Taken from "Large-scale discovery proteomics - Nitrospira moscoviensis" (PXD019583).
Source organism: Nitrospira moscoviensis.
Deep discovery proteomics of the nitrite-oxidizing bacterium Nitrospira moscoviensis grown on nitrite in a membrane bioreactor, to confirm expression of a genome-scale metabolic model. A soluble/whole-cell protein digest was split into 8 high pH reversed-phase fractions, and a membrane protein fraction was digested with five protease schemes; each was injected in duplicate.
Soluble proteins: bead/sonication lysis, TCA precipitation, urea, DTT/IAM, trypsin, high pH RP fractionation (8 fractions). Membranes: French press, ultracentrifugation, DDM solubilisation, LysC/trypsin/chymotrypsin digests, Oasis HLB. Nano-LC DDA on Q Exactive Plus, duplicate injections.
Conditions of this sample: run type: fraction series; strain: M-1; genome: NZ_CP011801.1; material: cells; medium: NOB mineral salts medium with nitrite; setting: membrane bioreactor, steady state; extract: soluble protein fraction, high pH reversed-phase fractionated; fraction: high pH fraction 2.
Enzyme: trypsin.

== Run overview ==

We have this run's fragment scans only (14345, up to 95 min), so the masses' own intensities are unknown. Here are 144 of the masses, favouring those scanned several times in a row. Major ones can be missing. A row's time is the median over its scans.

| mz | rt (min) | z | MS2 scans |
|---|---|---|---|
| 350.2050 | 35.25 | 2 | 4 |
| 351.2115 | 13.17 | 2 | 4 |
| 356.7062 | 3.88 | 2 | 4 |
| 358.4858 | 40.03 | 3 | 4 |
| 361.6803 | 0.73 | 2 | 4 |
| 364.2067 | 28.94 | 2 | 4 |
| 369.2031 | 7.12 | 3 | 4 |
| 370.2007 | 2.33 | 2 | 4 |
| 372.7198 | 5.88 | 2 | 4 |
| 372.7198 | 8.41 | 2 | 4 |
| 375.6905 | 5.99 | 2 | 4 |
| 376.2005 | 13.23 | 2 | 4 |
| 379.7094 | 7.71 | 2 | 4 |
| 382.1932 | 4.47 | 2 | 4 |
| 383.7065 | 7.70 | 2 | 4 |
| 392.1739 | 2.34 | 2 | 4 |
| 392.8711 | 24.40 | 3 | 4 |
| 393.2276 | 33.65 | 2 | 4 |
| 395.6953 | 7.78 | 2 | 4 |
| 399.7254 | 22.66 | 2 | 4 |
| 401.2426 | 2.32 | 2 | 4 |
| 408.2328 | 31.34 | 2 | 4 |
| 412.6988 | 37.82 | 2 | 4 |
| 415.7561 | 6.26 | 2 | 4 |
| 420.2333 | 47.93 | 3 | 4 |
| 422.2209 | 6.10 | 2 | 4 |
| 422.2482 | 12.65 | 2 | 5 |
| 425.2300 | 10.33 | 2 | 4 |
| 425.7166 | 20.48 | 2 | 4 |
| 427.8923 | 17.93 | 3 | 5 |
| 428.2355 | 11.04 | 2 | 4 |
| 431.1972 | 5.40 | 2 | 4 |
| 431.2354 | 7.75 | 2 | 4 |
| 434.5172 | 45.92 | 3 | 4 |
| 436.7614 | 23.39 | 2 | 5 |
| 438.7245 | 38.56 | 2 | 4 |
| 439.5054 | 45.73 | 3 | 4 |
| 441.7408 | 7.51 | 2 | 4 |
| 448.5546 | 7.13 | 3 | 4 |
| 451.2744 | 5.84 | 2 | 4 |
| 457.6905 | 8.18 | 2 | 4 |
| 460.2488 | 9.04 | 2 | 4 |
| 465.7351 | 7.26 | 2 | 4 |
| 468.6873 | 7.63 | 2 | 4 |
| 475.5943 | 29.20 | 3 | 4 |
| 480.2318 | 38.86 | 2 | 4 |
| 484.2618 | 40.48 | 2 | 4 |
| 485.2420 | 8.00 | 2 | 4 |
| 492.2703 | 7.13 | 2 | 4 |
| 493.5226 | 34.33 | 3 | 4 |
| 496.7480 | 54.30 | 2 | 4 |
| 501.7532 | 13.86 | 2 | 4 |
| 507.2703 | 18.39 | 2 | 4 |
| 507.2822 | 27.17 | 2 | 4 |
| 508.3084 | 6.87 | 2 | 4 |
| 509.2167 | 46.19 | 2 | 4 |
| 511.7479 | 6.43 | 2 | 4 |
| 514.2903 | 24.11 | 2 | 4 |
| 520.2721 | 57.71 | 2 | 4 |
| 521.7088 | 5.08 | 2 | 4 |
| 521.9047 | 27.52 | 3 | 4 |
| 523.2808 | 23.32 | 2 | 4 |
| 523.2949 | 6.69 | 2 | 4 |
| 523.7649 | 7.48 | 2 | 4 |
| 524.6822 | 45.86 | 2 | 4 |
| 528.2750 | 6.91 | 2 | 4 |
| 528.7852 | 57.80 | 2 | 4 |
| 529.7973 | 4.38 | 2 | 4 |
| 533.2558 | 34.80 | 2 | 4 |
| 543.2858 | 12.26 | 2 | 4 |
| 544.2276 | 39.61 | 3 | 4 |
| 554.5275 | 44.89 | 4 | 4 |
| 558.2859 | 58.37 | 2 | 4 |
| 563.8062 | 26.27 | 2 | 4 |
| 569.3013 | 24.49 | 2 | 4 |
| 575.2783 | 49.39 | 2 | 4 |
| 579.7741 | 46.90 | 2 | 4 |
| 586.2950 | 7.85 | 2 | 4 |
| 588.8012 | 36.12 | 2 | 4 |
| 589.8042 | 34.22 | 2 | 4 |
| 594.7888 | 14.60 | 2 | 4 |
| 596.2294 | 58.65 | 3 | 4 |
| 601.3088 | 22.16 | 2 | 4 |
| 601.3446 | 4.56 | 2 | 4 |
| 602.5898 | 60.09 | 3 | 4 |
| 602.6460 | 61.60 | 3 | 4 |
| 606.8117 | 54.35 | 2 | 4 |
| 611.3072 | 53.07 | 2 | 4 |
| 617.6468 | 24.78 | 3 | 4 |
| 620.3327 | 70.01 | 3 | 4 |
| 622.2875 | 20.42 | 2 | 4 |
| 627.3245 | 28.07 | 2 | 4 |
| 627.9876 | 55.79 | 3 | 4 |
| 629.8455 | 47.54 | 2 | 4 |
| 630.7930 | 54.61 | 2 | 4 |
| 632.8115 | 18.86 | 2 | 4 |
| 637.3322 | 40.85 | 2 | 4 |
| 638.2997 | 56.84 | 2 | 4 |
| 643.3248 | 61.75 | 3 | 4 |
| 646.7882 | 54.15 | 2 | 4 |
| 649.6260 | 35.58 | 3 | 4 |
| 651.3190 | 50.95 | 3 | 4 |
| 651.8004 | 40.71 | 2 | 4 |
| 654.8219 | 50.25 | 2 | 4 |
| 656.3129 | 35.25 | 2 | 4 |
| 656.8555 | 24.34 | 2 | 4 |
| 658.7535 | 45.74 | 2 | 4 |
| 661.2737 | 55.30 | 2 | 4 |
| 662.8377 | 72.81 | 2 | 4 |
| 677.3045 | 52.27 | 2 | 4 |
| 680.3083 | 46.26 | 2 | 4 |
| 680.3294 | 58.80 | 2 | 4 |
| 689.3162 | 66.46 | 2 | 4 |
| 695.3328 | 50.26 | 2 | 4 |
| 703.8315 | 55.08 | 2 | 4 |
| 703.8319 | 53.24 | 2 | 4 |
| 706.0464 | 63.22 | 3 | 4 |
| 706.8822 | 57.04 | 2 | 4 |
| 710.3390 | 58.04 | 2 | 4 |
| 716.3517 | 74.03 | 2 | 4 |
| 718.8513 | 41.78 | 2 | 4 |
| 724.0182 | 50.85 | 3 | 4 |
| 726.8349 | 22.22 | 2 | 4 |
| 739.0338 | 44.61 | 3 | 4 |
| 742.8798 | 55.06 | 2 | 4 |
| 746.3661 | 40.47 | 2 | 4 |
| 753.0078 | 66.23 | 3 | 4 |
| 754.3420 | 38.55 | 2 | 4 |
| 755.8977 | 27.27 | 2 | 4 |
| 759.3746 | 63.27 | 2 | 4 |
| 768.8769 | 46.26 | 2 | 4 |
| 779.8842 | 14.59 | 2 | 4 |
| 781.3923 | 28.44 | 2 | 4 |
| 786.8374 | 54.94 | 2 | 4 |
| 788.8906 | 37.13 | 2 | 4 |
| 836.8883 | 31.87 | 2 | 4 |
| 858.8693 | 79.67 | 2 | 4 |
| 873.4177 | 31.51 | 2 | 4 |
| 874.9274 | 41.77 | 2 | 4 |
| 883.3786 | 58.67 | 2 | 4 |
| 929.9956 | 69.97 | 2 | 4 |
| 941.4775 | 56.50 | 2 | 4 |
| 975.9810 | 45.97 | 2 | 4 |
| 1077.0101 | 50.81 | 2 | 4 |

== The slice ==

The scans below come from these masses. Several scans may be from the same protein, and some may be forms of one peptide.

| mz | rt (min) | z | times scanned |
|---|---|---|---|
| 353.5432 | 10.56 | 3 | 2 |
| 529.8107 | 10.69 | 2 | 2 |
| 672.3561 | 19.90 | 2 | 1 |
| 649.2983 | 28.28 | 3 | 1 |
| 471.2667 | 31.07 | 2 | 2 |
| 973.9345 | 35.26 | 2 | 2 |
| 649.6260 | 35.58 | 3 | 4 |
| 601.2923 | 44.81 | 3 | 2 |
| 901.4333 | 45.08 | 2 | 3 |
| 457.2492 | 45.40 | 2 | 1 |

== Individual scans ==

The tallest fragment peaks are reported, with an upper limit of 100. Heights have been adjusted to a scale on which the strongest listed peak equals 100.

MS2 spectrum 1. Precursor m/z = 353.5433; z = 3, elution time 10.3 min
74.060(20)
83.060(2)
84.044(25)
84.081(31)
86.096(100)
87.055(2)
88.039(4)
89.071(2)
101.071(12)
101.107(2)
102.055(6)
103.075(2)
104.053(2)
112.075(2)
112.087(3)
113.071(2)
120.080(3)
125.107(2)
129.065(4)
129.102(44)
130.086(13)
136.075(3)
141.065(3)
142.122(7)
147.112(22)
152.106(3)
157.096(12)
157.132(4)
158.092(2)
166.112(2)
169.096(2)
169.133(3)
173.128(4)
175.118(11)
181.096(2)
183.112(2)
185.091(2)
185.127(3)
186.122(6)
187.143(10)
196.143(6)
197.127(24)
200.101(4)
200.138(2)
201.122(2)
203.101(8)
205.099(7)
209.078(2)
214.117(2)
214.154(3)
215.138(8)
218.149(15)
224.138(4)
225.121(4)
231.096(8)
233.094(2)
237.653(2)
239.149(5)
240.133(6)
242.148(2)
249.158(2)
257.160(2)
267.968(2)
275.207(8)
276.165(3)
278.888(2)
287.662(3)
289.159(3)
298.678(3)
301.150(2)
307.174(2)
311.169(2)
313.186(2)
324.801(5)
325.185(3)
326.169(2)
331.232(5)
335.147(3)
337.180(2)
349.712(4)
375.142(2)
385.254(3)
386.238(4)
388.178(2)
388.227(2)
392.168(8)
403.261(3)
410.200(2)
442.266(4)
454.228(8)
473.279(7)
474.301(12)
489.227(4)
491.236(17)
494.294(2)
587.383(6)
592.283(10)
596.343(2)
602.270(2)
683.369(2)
Call: QLTEIAQKK (0.99)
From: Large ribosomal subunit protein uL11 (rplK, A0A0K2G9T3)
Fragment ions:
- y1, 147.11
- y1^2+, 74.06
- y2, 275.21
- y3, 403.26
- y4, 474.30
- y4^2+, 237.65
- y5, 587.38
- b2, 242.15
- y1-H2O, 129.10
- y1-NH3, 130.09
- y3-H2O, 385.25
- y3-NH3, 386.24
- y6-H2O^2+, 349.71
- b2-H2O, 224.14
- b2-NH3, 225.12
- b3-H2O, 325.19
- b3-NH3, 326.17
- b4-H2O, 454.23
- a1, 101.07
- a2, 214.15
- int IAQ, 313.19
- imm E-H2O, 84.04
- imm K-NH3, 84.08
- imm L/I, 86.10
- imm K, 101.11
- imm E, 102.06

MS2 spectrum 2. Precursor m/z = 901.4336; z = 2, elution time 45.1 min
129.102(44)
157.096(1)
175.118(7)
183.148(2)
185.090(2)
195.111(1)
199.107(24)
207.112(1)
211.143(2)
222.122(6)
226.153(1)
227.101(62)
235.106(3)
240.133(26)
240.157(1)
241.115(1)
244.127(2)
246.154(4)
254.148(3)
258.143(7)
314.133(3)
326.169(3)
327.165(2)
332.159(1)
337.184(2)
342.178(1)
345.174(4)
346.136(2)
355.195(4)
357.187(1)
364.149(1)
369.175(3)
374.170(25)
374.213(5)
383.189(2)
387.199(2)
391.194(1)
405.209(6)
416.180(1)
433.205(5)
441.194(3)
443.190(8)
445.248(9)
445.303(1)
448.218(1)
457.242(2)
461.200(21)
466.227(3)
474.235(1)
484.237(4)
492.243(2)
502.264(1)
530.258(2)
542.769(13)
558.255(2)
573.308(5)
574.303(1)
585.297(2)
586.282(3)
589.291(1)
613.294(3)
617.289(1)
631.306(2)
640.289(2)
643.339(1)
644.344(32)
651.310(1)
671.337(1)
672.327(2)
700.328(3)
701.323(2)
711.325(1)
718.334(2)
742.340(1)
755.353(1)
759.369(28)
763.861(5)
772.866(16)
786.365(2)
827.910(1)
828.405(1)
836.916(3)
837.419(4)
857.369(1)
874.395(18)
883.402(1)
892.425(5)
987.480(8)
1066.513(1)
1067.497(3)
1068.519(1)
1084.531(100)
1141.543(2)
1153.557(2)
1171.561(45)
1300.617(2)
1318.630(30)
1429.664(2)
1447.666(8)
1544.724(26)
Call: EKPEFSPLDDAQAQAR (0.99)
From: Uncharacterized protein (NITMOv2_4574, A0A0K2GK18)
Fragment ions:
- y1, 175.12
- y2, 246.15
- y3, 374.21
- y4, 445.25
- y5, 573.31
- y6, 644.34
- y7, 759.37
- y8, 874.40
- y9, 987.48
- y10, 1084.53
- y10^2+, 542.77
- y11, 1171.56
- y11^2+, 586.28
- y12, 1318.63
- y13, 1447.67
- y14, 1544.72
- y14^2+, 772.87
- y15^2+, 836.92
- b2, 258.14
- b3, 355.20
- b4, 484.24
- b5, 631.31
- b6, 718.33
- y3-NH3, 357.19
- y7-NH3, 742.34
- y8-NH3, 857.37
- y10-H2O, 1066.51
- y10-NH3, 1067.50
- y11-H2O, 1153.56
- y12-H2O, 1300.62
- y12-NH3^2+, 651.31
- y13-H2O, 1429.66
- y14-H2O^2+, 763.86
- y15-H2O^2+, 827.91
- y15-NH3^2+, 828.41
- b2-H2O, 240.13
- b2-NH3, 241.12
- b3-H2O, 337.18
- b4-H2O, 466.23
- b5-H2O, 613.29
- b6-H2O, 700.33
- parent-H2O^2+, 892.43
- int SP-CO, 157.10
- int PL-CO, 183.15
- int SP, 185.09
- int PE-CO, 199.11
- int FS-CO, 207.11
- int PL, 211.14
- int KP, 226.15
- int PE, 227.10
- int FS, 235.11
- int PLD, 326.17
- int FSP, 332.16
- int EFS-H2O, 346.14
- int EFS, 364.15
- int PEF, 374.17
- int PLDD, 441.19
- int PEFS, 461.20
- int KPEF, 502.26
- int PEFSP, 558.26
- int PLDDAQ, 640.29
- int PEFSPL, 671.34
- y15^2+ M+1, 837.42

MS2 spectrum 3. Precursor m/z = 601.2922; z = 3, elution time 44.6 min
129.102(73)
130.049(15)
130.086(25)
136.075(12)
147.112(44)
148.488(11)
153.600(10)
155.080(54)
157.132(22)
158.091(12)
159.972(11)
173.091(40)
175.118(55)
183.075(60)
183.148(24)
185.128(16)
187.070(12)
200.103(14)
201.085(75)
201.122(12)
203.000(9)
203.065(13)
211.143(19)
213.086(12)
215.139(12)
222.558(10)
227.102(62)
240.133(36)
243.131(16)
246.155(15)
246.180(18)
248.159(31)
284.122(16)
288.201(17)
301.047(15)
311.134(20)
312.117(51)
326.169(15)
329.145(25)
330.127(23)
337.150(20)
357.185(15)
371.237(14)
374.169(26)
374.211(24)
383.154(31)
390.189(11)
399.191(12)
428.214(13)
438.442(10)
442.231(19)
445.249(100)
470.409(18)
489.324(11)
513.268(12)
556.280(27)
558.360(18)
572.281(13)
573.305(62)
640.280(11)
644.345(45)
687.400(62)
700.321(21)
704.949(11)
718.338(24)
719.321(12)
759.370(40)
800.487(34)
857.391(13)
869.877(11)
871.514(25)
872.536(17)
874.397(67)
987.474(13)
The same neutral mass as scan 2, in a different charge state and at about the same time. Recurring here: that scan's y2, y3, y4, y5, y6, y7, y8 and y9.
Call: EKPEFSPLDDAQAQAR (0.99)
From: Uncharacterized protein (NITMOv2_4574, A0A0K2GK18)
Fragment ions:
- y1, 175.12
- y2, 246.16
- y3, 374.21
- y4, 445.25
- y5, 573.31
- y6, 644.35
- y7, 759.37
- y8, 874.40
- y9, 987.47
- b6, 718.34
- y1-NH3, 158.09
- y3-NH3, 357.19
- y5-NH3, 556.28
- b2-H2O, 240.13
- b6-H2O, 700.32
- b7-H2O^2+, 399.19
- int PLD, 326.17
- int PEF, 374.17

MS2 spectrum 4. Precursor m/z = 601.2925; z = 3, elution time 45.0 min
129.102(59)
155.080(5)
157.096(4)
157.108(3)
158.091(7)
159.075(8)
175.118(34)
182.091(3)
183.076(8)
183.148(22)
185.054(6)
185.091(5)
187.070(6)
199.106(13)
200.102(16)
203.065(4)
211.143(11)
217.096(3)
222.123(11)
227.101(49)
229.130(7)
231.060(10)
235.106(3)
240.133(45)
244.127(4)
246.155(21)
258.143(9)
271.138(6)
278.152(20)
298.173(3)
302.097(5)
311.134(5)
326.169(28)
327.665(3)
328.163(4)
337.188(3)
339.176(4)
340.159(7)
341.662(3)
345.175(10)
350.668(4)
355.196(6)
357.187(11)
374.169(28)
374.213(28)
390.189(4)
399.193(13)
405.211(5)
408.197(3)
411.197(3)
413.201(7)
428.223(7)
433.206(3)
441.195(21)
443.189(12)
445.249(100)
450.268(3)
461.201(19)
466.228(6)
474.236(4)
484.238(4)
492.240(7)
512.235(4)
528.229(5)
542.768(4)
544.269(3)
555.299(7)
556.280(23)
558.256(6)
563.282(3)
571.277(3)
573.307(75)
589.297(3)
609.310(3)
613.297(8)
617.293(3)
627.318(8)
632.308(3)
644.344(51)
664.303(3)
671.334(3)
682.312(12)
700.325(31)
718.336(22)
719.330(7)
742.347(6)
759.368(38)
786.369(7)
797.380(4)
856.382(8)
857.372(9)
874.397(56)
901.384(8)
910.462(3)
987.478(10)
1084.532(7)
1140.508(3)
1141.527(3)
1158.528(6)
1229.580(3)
The same precursor as scan 3 and at about the same time. Shared peaks include that scan's y2, y3, y4, y5, y6, y7, y8 and y9.
Call: EKPEFSPLDDAQAQAR (0.99)
From: Uncharacterized protein (NITMOv2_4574, A0A0K2GK18)
Fragment ions:
- y1, 175.12
- y2, 246.16
- y3, 374.21
- y4, 445.25
- y5, 573.31
- y6, 644.34
- y7, 759.37
- y8, 874.40
- y9, 987.48
- y10, 1084.53
- y10^2+, 542.77
- b2, 258.14
- b3, 355.20
- b4, 484.24
- b6, 718.34
- b7^2+, 408.20
- b10, 1158.53
- y1-H2O, 157.11
- y1-NH3, 158.09
- y2-NH3, 229.13
- y3-NH3, 357.19
- y4-NH3, 428.22
- y5-NH3, 556.28
- y6-NH3, 627.32
- y7-NH3, 742.35
- y8-H2O, 856.38
- y8-NH3, 857.37
- b2-H2O, 240.13
- b3-H2O, 337.19
- b4-H2O, 466.23
- b5-H2O, 613.30
- b6-H2O, 700.33
- b6-H2O^2+, 350.67
- b7-H2O, 797.38
- b7-H2O^2+, 399.19
- b8-H2O, 910.46
- b10-H2O, 1140.51
- int SP-CO, 157.10
- int DA-CO, 159.08
- int PL-CO, 183.15
- int SP, 185.09
- int DA, 187.07
- int PE-CO, 199.11
- int AQ, 200.10
- int DD-CO, 203.07
- int PL, 211.14
- int FS-H2O, 217.10
- int PE, 227.10
- int DD, 231.06
- int FS, 235.11
- int AQA, 271.14
- int SPL, 298.17
- int DDA, 302.10
- int PLD, 326.17
- int PEF, 374.17
- int SPLD, 413.20
- int PLDD, 441.20
- int PEFS, 461.20
- int PLDDA, 512.24
- int PEFSP, 558.26
- int PEFSPL, 671.33

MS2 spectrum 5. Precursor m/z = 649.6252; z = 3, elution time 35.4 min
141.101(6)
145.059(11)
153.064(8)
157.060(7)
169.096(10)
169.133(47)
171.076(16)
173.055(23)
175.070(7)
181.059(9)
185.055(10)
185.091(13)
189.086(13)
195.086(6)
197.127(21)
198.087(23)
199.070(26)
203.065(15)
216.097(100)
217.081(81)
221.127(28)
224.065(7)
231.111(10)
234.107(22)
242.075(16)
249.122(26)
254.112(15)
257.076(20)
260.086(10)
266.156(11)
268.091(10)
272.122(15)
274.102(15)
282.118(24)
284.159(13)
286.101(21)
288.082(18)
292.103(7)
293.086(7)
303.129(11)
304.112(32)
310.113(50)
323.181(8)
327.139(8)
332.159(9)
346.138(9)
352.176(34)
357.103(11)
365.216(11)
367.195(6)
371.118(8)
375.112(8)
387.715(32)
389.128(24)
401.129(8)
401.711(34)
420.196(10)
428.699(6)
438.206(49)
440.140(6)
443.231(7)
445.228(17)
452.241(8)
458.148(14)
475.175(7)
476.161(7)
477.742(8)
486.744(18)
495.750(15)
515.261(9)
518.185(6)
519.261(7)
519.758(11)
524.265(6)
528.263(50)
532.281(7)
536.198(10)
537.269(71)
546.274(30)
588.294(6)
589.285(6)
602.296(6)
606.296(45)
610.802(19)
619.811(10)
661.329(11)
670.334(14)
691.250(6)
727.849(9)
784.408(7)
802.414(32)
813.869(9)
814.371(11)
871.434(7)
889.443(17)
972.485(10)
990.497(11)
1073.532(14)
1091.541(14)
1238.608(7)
Call: N[+0.9840]GHKPAPVSTTFTDGDSQS (0.98)
From: Uncharacterized protein (NITMOv2_4574, A0A0K2GK18)
Fragment ions:
- y2, 234.11
- b2, 173.06
- b3, 310.11
- b4, 438.21
- b6, 606.30
- b7^2+, 352.18
- b8, 802.41
- b8^2+, 401.71
- b9, 889.44
- b9^2+, 445.23
- b10, 990.50
- b10^2+, 495.75
- b11, 1091.54
- b11^2+, 546.27
- b12, 1238.61
- b12^2+, 619.81
- b13^2+, 670.33
- b14^2+, 727.85
- b16^2+, 813.87
- y2-H2O, 216.10
- y2-NH3, 217.08
- y3-H2O, 303.13
- y3-NH3, 304.11
- y5-H2O, 475.18
- y5-NH3, 476.16
- y7-H2O, 691.25
- b3-H2O, 292.10
- b3-NH3, 293.09
- b4-H2O, 420.20
- b8-H2O, 784.41
- b9-H2O, 871.43
- b10-H2O, 972.49
- b10-H2O^2+, 486.74
- b11-H2O, 1073.53
- b11-H2O^2+, 537.27
- b12-H2O^2+, 610.80
- b13-H2O^2+, 661.33
- a2, 145.06
- a3, 282.12
- int PA-CO, 141.10
- int PA, 169.10
- int PV-CO, 169.13
- int ST-H2O, 171.08
- int DS-CO, 175.07
- int DS-H2O, 185.06
- int ST, 189.09
- int GH, 195.09
- int PV, 197.13
- int DS, 203.07
- int TF-CO, 221.13
- int TF-H2O, 231.11
- int GDS-H2O, 242.08
- int TF, 249.12
- int GDS, 260.09
- int TDG, 274.10
- int PVS, 284.16
- int DGD, 288.08
- int GHK, 323.18
- int PAPV, 365.22
- int DGDS, 375.11
- int TDGD, 389.13
- b16^2+ M+1, 814.37

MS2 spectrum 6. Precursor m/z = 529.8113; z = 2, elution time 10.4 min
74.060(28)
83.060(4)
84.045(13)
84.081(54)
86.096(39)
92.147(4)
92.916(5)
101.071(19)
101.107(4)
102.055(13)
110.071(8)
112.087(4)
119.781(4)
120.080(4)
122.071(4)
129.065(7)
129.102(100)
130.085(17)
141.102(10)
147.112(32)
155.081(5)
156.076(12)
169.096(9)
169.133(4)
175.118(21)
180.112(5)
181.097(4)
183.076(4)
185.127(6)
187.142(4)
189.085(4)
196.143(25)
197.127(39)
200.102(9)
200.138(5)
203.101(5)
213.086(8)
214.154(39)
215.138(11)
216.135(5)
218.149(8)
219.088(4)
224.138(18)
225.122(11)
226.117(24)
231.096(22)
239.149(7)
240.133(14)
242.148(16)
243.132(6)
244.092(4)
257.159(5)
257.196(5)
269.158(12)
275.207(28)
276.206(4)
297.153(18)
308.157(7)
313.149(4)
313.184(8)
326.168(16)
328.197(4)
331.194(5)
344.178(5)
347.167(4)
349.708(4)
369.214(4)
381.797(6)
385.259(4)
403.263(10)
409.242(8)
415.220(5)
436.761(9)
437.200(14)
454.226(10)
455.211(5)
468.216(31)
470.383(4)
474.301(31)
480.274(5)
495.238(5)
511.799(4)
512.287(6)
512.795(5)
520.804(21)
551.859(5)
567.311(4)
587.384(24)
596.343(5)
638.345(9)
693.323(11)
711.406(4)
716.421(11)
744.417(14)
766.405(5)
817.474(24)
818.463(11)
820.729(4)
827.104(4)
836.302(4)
The same neutral mass as scan 1, at another charge and at about the same time. Recurring here: that scan's b2, y1, y2, y3, y4 and y5.
Call: QLTEIAQKK (0.99)
From: Large ribosomal subunit protein uL11 (rplK, A0A0K2G9T3)
Fragment ions:
- y1, 147.11
- y2, 275.21
- y3, 403.26
- y4, 474.30
- y5, 587.38
- y6, 716.42
- y7, 817.47
- y7^2+, 409.24
- b2, 242.15
- y1-H2O, 129.10
- y1-NH3, 130.09
- y2-H2O, 257.20
- y6-H2O^2+, 349.71
- b2-H2O, 224.14
- b2-NH3, 225.12
- b3-NH3, 326.17
- b4-H2O, 454.23
- b4-NH3, 455.21
- b5-H2O, 567.31
- b6-H2O, 638.35
- b7-H2O, 766.41
- a1, 101.07
- a2, 214.15
- parent-H2O^2+, 520.80
- int IAQ, 313.18
- int AQK, 328.20
- int LTE, 344.18
- imm T, 74.06
- imm E-H2O, 84.05
- imm K-NH3, 84.08
- imm L/I, 86.10
- imm K, 101.11
- imm E, 102.06

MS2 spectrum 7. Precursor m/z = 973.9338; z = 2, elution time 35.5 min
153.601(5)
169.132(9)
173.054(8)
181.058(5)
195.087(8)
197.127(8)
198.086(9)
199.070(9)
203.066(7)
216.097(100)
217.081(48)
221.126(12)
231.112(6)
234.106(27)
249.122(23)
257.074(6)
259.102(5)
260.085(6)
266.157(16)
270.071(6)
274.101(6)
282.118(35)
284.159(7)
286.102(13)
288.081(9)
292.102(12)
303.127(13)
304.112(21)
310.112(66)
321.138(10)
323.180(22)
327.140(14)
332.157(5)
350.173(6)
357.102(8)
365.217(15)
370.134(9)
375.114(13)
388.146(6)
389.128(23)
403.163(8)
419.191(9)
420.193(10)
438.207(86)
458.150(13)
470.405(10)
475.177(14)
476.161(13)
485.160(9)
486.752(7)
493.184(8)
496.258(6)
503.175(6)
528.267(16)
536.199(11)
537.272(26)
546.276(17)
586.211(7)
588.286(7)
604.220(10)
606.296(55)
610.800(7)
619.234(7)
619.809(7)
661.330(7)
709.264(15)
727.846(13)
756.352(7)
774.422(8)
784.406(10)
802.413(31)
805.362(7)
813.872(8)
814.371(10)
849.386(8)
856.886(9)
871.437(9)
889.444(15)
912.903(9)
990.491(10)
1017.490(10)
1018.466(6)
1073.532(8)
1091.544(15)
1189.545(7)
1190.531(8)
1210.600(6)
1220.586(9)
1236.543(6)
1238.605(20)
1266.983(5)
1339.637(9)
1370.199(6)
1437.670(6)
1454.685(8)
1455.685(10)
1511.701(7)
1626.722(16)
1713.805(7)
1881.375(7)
Same neutral mass as scan 5, at another charge and at about the same time. The peaks in common include that scan's b10, b11, b11^2+, b12, b12^2+, b14^2+, b16^2+ and y2.
Call: N[+0.9840]GHKPAPVSTTFTDGDSQS (0.98)
From: Uncharacterized protein (NITMOv2_4574, A0A0K2GK18)
Fragment ions:
- y2, 234.11
- y3, 321.14
- y5, 493.18
- y7, 709.26
- b2, 173.05
- b3, 310.11
- b4, 438.21
- b6, 606.30
- b8, 802.41
- b9, 889.44
- b10, 990.49
- b11, 1091.54
- b11^2+, 546.28
- b12, 1238.61
- b12^2+, 619.81
- b13, 1339.64
- b14, 1454.69
- b14^2+, 727.85
- b15, 1511.70
- b15^2+, 756.35
- b16, 1626.72
- b16^2+, 813.87
- y2-H2O, 216.10
- y2-NH3, 217.08
- y3-H2O, 303.13
- y3-NH3, 304.11
- y5-H2O, 475.18
- y5-NH3, 476.16
- b3-H2O, 292.10
- b4-H2O, 420.19
- b6-H2O, 588.29
- b8-H2O, 784.41
- b9-H2O, 871.44
- b10-H2O^2+, 486.75
- b11-H2O, 1073.53
- b11-H2O^2+, 537.27
- b12-H2O, 1220.59
- b12-H2O^2+, 610.80
- b13-H2O^2+, 661.33
- b14-NH3, 1437.67
- b16-NH3^2+, 805.36
- b18-NH3^2+, 912.90
- a3, 282.12
- a8, 774.42
- int PV-CO, 169.13
- int GH, 195.09
- int PV, 197.13
- int DS, 203.07
- int TF-CO, 221.13
- int TF-H2O, 231.11
- int TF, 249.12
- int GDS, 260.09
- int HK, 266.16
- int TDG, 274.10
- int PVS, 284.16
- int DGD, 288.08
- int GHK, 323.18
- int PAPV, 365.22
- int DGDS, 375.11
- int GDSQ, 388.15
- int TDGD, 389.13
- b16^2+ M+1, 814.37
- b14 M+1, 1455.69

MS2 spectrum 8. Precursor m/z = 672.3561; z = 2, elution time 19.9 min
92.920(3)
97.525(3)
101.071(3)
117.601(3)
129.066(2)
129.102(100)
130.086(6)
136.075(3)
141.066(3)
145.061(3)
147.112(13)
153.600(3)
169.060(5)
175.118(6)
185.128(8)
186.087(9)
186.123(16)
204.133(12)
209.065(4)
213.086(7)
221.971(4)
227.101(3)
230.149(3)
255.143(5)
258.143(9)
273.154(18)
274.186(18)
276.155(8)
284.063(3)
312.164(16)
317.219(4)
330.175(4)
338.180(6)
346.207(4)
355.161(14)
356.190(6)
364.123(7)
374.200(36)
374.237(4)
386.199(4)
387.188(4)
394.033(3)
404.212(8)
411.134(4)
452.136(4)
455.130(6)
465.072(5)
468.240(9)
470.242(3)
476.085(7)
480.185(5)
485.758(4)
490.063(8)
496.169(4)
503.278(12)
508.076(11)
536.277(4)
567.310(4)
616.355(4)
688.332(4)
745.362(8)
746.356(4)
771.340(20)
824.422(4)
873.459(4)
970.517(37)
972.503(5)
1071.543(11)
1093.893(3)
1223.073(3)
Call: SGKTPEQIVQEK (0.99)
From: Aspartyl/glutamyl-tRNA(Asn/Gln) amidotransferase subunit B (gatB, A0A0K2GFU3)
Fragment ions:
- y1, 147.11
- y2, 276.16
- y3, 404.21
- y4, 503.28
- y5, 616.36
- y7, 873.46
- y8, 970.52
- y8^2+, 485.76
- y9, 1071.54
- y9^2+, 536.28
- b2, 145.06
- b3, 273.15
- b4, 374.20
- y1-H2O, 129.10
- y1-NH3, 130.09
- y2-H2O, 258.14
- y3-H2O, 386.20
- y3-NH3, 387.19
- b3-H2O, 255.14
- b4-H2O, 356.19
- b8-NH3, 824.42
- a4, 346.21
- int PEQ, 355.16
- int PEQI, 468.24
- int PEQIV, 567.31
- imm Q, 101.07

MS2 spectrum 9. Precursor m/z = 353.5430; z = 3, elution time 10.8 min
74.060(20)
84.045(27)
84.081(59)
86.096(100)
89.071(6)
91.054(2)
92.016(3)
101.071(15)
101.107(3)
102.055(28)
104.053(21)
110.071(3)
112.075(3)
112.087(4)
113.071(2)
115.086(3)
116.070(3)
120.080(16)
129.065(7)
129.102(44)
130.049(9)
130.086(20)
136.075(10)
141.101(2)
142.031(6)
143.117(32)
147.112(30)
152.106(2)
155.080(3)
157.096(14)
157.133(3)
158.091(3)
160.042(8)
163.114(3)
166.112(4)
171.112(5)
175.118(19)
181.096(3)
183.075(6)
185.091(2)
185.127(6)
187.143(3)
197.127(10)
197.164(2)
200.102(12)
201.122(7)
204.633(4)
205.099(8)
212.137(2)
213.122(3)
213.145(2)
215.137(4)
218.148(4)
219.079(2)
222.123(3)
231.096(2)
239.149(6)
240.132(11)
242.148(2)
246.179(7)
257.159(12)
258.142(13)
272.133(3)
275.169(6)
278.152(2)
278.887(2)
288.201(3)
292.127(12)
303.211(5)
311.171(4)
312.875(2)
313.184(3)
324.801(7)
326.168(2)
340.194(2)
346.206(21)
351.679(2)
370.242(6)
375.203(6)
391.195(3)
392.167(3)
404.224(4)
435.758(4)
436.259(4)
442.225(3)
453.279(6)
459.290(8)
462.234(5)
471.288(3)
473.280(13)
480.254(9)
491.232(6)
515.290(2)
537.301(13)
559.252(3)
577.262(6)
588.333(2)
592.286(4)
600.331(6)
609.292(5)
Call: KQLTEIAQK (0.99)
From: Large ribosomal subunit protein uL11 (rplK, A0A0K2G9T3)
Fragment ions:
- y1, 147.11
- y1^2+, 74.06
- y2, 275.17
- y3, 346.21
- y4, 459.29
- y5, 588.33
- b2, 257.16
- b3, 370.24
- b4, 471.29
- b5, 600.33
- y1-H2O, 129.10
- y1-NH3, 130.09
- y2-NH3, 258.14
- b2-H2O, 239.15
- b2-NH3, 240.13
- b2-H2O^2+, 120.08
- b4-H2O, 453.28
- a1, 101.11
- int IAQ, 313.18
- int EIAQ, 442.23
- imm E-H2O, 84.05
- imm K-NH3, 84.08
- imm L/I, 86.10
- imm Q, 101.07
- imm E, 102.06

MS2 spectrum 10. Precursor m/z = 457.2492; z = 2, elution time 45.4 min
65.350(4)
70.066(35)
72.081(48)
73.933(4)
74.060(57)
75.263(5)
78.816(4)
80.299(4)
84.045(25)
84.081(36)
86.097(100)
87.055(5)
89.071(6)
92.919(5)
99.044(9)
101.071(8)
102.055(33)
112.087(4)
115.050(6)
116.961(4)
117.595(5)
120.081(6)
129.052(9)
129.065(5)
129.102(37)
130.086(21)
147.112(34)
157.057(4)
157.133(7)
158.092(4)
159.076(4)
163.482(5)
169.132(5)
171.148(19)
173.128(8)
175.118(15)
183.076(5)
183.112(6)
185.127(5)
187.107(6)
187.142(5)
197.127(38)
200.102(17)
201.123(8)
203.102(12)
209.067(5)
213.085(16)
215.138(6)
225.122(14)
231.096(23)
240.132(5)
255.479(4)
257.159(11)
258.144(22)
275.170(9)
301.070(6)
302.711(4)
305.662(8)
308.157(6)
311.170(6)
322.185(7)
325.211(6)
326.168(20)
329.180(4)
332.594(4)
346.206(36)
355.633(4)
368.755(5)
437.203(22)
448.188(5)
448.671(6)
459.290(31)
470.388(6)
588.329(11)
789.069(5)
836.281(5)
Against scan 9, this peptide measures about 145.12 Da lighter. The peaks in common include scan 9's y1, y2, y3, y4 and y5. Moved by the same mass: scan 9's b3 to 225.12 (b2 here), b4 to 326.17 (b3 here).
Call: [-17.0265]-QLTEIAQK (0.99)
From: Large ribosomal subunit protein uL11 (rplK, A0A0K2G9T3)
Fragment ions:
- y1, 147.11
- y2, 275.17
- y3, 346.21
- y4, 459.29
- y5, 588.33
- b2, 225.12
- b3, 326.17
- y1-H2O, 129.10
- y1-NH3, 130.09
- y2-H2O, 257.16
- y2-NH3, 258.14
- y3-NH3, 329.18
- b3-H2O, 308.16
- b4-H2O, 437.20
- a1, 84.05
- a2, 197.13
- imm T, 74.06
- imm K-NH3, 84.08
- imm L/I, 86.10
- imm Q, 101.07
- imm E, 102.06

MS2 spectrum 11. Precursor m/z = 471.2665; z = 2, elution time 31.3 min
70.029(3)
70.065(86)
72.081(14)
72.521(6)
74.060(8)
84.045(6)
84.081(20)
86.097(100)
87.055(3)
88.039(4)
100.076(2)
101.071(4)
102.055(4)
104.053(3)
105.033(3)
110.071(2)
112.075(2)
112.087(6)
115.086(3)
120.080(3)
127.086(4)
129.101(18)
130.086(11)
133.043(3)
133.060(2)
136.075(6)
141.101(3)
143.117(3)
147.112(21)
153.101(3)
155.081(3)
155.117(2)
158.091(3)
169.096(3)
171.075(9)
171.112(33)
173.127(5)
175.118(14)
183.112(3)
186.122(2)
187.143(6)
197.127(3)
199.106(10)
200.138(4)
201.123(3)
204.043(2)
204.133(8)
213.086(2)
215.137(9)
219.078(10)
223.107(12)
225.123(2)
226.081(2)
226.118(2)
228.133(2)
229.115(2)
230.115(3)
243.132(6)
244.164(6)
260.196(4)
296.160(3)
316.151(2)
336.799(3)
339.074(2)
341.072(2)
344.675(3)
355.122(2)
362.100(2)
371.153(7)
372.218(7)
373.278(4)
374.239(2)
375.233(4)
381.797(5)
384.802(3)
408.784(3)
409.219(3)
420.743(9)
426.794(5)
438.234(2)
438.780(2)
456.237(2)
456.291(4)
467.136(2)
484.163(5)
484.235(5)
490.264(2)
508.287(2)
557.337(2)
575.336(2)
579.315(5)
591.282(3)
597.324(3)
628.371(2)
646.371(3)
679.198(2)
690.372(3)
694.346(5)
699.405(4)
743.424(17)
Call: TPPASDLLK (0.99)
From: Large ribosomal subunit protein uL11 (rplK, A0A0K2G9T3)
Fragment ions:
- y1, 147.11
- y2, 260.20
- y3, 373.28
- y5, 575.34
- y6, 646.37
- y7, 743.42
- y7^2+, 372.22
- y8^2+, 420.74
- b2, 199.11
- b3, 296.16
- y1-H2O, 129.10
- y1-NH3, 130.09
- a1, 74.06
- a2, 171.11
- int PA-CO, 141.10
- int PA, 169.10
- int DL-CO, 201.12
- int DL, 229.12
- int SDL, 316.15
- int PASD, 371.15
- int PASDL, 484.24
- int PASDLL, 597.32
- imm P, 70.07
- imm K-NH3, 84.08
- imm L/I, 86.10
- imm D, 88.04

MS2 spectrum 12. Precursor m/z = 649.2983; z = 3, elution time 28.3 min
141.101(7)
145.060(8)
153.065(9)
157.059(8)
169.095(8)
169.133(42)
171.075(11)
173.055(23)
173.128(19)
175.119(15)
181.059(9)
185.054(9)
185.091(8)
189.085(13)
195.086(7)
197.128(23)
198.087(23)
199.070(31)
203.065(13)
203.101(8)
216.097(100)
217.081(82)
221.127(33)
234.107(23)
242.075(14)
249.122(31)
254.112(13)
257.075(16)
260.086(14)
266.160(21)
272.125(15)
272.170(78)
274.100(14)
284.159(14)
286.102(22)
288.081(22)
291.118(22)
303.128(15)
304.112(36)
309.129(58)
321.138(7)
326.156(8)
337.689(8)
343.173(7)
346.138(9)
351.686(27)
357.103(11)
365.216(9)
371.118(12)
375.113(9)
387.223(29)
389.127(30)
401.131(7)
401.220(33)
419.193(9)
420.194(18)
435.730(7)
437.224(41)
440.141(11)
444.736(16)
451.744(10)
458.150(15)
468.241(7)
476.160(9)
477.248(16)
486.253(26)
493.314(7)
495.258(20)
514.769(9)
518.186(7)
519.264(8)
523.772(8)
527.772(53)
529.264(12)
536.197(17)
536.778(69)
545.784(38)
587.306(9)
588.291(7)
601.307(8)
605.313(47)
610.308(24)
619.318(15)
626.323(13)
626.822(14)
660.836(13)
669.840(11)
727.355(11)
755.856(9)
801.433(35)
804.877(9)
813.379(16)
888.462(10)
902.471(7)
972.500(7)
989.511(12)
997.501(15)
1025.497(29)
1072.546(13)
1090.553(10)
Relative to scan 7, this peptide measures about 0.98 Da lighter. The peaks in common include that scan's y2 and y3. Shifted by that mass: that scan's b3 to 309.13, b4 to 437.22, b6 to 605.31, b8 to 801.43, b9 to 888.46.
Call: NGHKPAPVSTTFTDGDSQS (0.99)
From: Uncharacterized protein (NITMOv2_4574, A0A0K2GK18)
Fragment ions:
- y2, 234.11
- y3, 321.14
- b3, 309.13
- b4, 437.22
- b6, 605.31
- b7^2+, 351.69
- b8, 801.43
- b8^2+, 401.22
- b9, 888.46
- b9^2+, 444.74
- b10, 989.51
- b10^2+, 495.26
- b11, 1090.55
- b11^2+, 545.78
- b12^2+, 619.32
- b13^2+, 669.84
- b14^2+, 727.36
- b15^2+, 755.86
- b16^2+, 813.38
- y2-H2O, 216.10
- y2-NH3, 217.08
- y3-H2O, 303.13
- y3-NH3, 304.11
- y5-NH3, 476.16
- b3-H2O, 291.12
- b4-NH3, 420.19
- b6-H2O, 587.31
- b6-NH3, 588.29
- b7-NH3^2+, 343.17
- b9-H2O^2+, 435.73
- b10-H2O^2+, 486.25
- b11-H2O, 1072.55
- b11-H2O^2+, 536.78
- b12-H2O^2+, 610.31
- b13-H2O^2+, 660.84
- int PA-CO, 141.10
- int DG-CO, 145.06
- int PA, 169.10
- int PV-CO, 169.13
- int ST-H2O, 171.08
- int DG, 173.06
- int DS-H2O, 185.05
- int TT-H2O, 185.09
- int ST, 189.09
- int GH, 195.09
- int PV, 197.13
- int DS, 203.07
- int TT, 203.10
- int TF-CO, 221.13
- int GDS-H2O, 242.08
- int TF, 249.12
- int GDS, 260.09
- int HK, 266.16
- int TDG, 274.10
- int PVS, 284.16
- int DGD, 288.08
- int PAPV, 365.22
- int DGDS, 375.11
- int TDGD, 389.13

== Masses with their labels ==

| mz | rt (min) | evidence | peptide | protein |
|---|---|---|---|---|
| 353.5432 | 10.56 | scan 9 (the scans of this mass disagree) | KQLTEIAQK | rplK |
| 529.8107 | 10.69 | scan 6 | QLTEIAQKK | rplK |
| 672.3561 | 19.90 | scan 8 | SGKTPEQIVQEK | gatB |
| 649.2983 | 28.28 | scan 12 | NGHKPAPVSTTFTDGDSQS | Uncharacterized protein (A0A0K2GK18) |
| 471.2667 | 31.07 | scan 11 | TPPASDLLK | rplK |
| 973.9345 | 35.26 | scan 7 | N[+0.9840]GHKPAPVSTTFTDGDSQS | Uncharacterized protein (A0A0K2GK18) |
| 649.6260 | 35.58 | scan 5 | N[+0.9840]GHKPAPVSTTFTDGDSQS | Uncharacterized protein (A0A0K2GK18) |
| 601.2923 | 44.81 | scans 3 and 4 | EKPEFSPLDDAQAQAR | Uncharacterized protein (A0A0K2GK18) |
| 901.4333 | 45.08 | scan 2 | EKPEFSPLDDAQAQAR | Uncharacterized protein (A0A0K2GK18) |
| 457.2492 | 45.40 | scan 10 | [-17.0265]-QLTEIAQK | rplK |

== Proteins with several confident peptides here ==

- Scans 1, 6, 9, 10 and 11: 4 peptides of Large ribosomal subunit protein uL11 (rplK, A0A0K2G9T3). These scans cover residues 72-80 and 103-112 of its 141 residues.
- Scans 2, 3, 4, 5, 7 and 12: 2 peptides of Uncharacterized protein (NITMOv2_4574, A0A0K2GK18). These scans cover residues 124-139 and 227-245 of its 245 residues.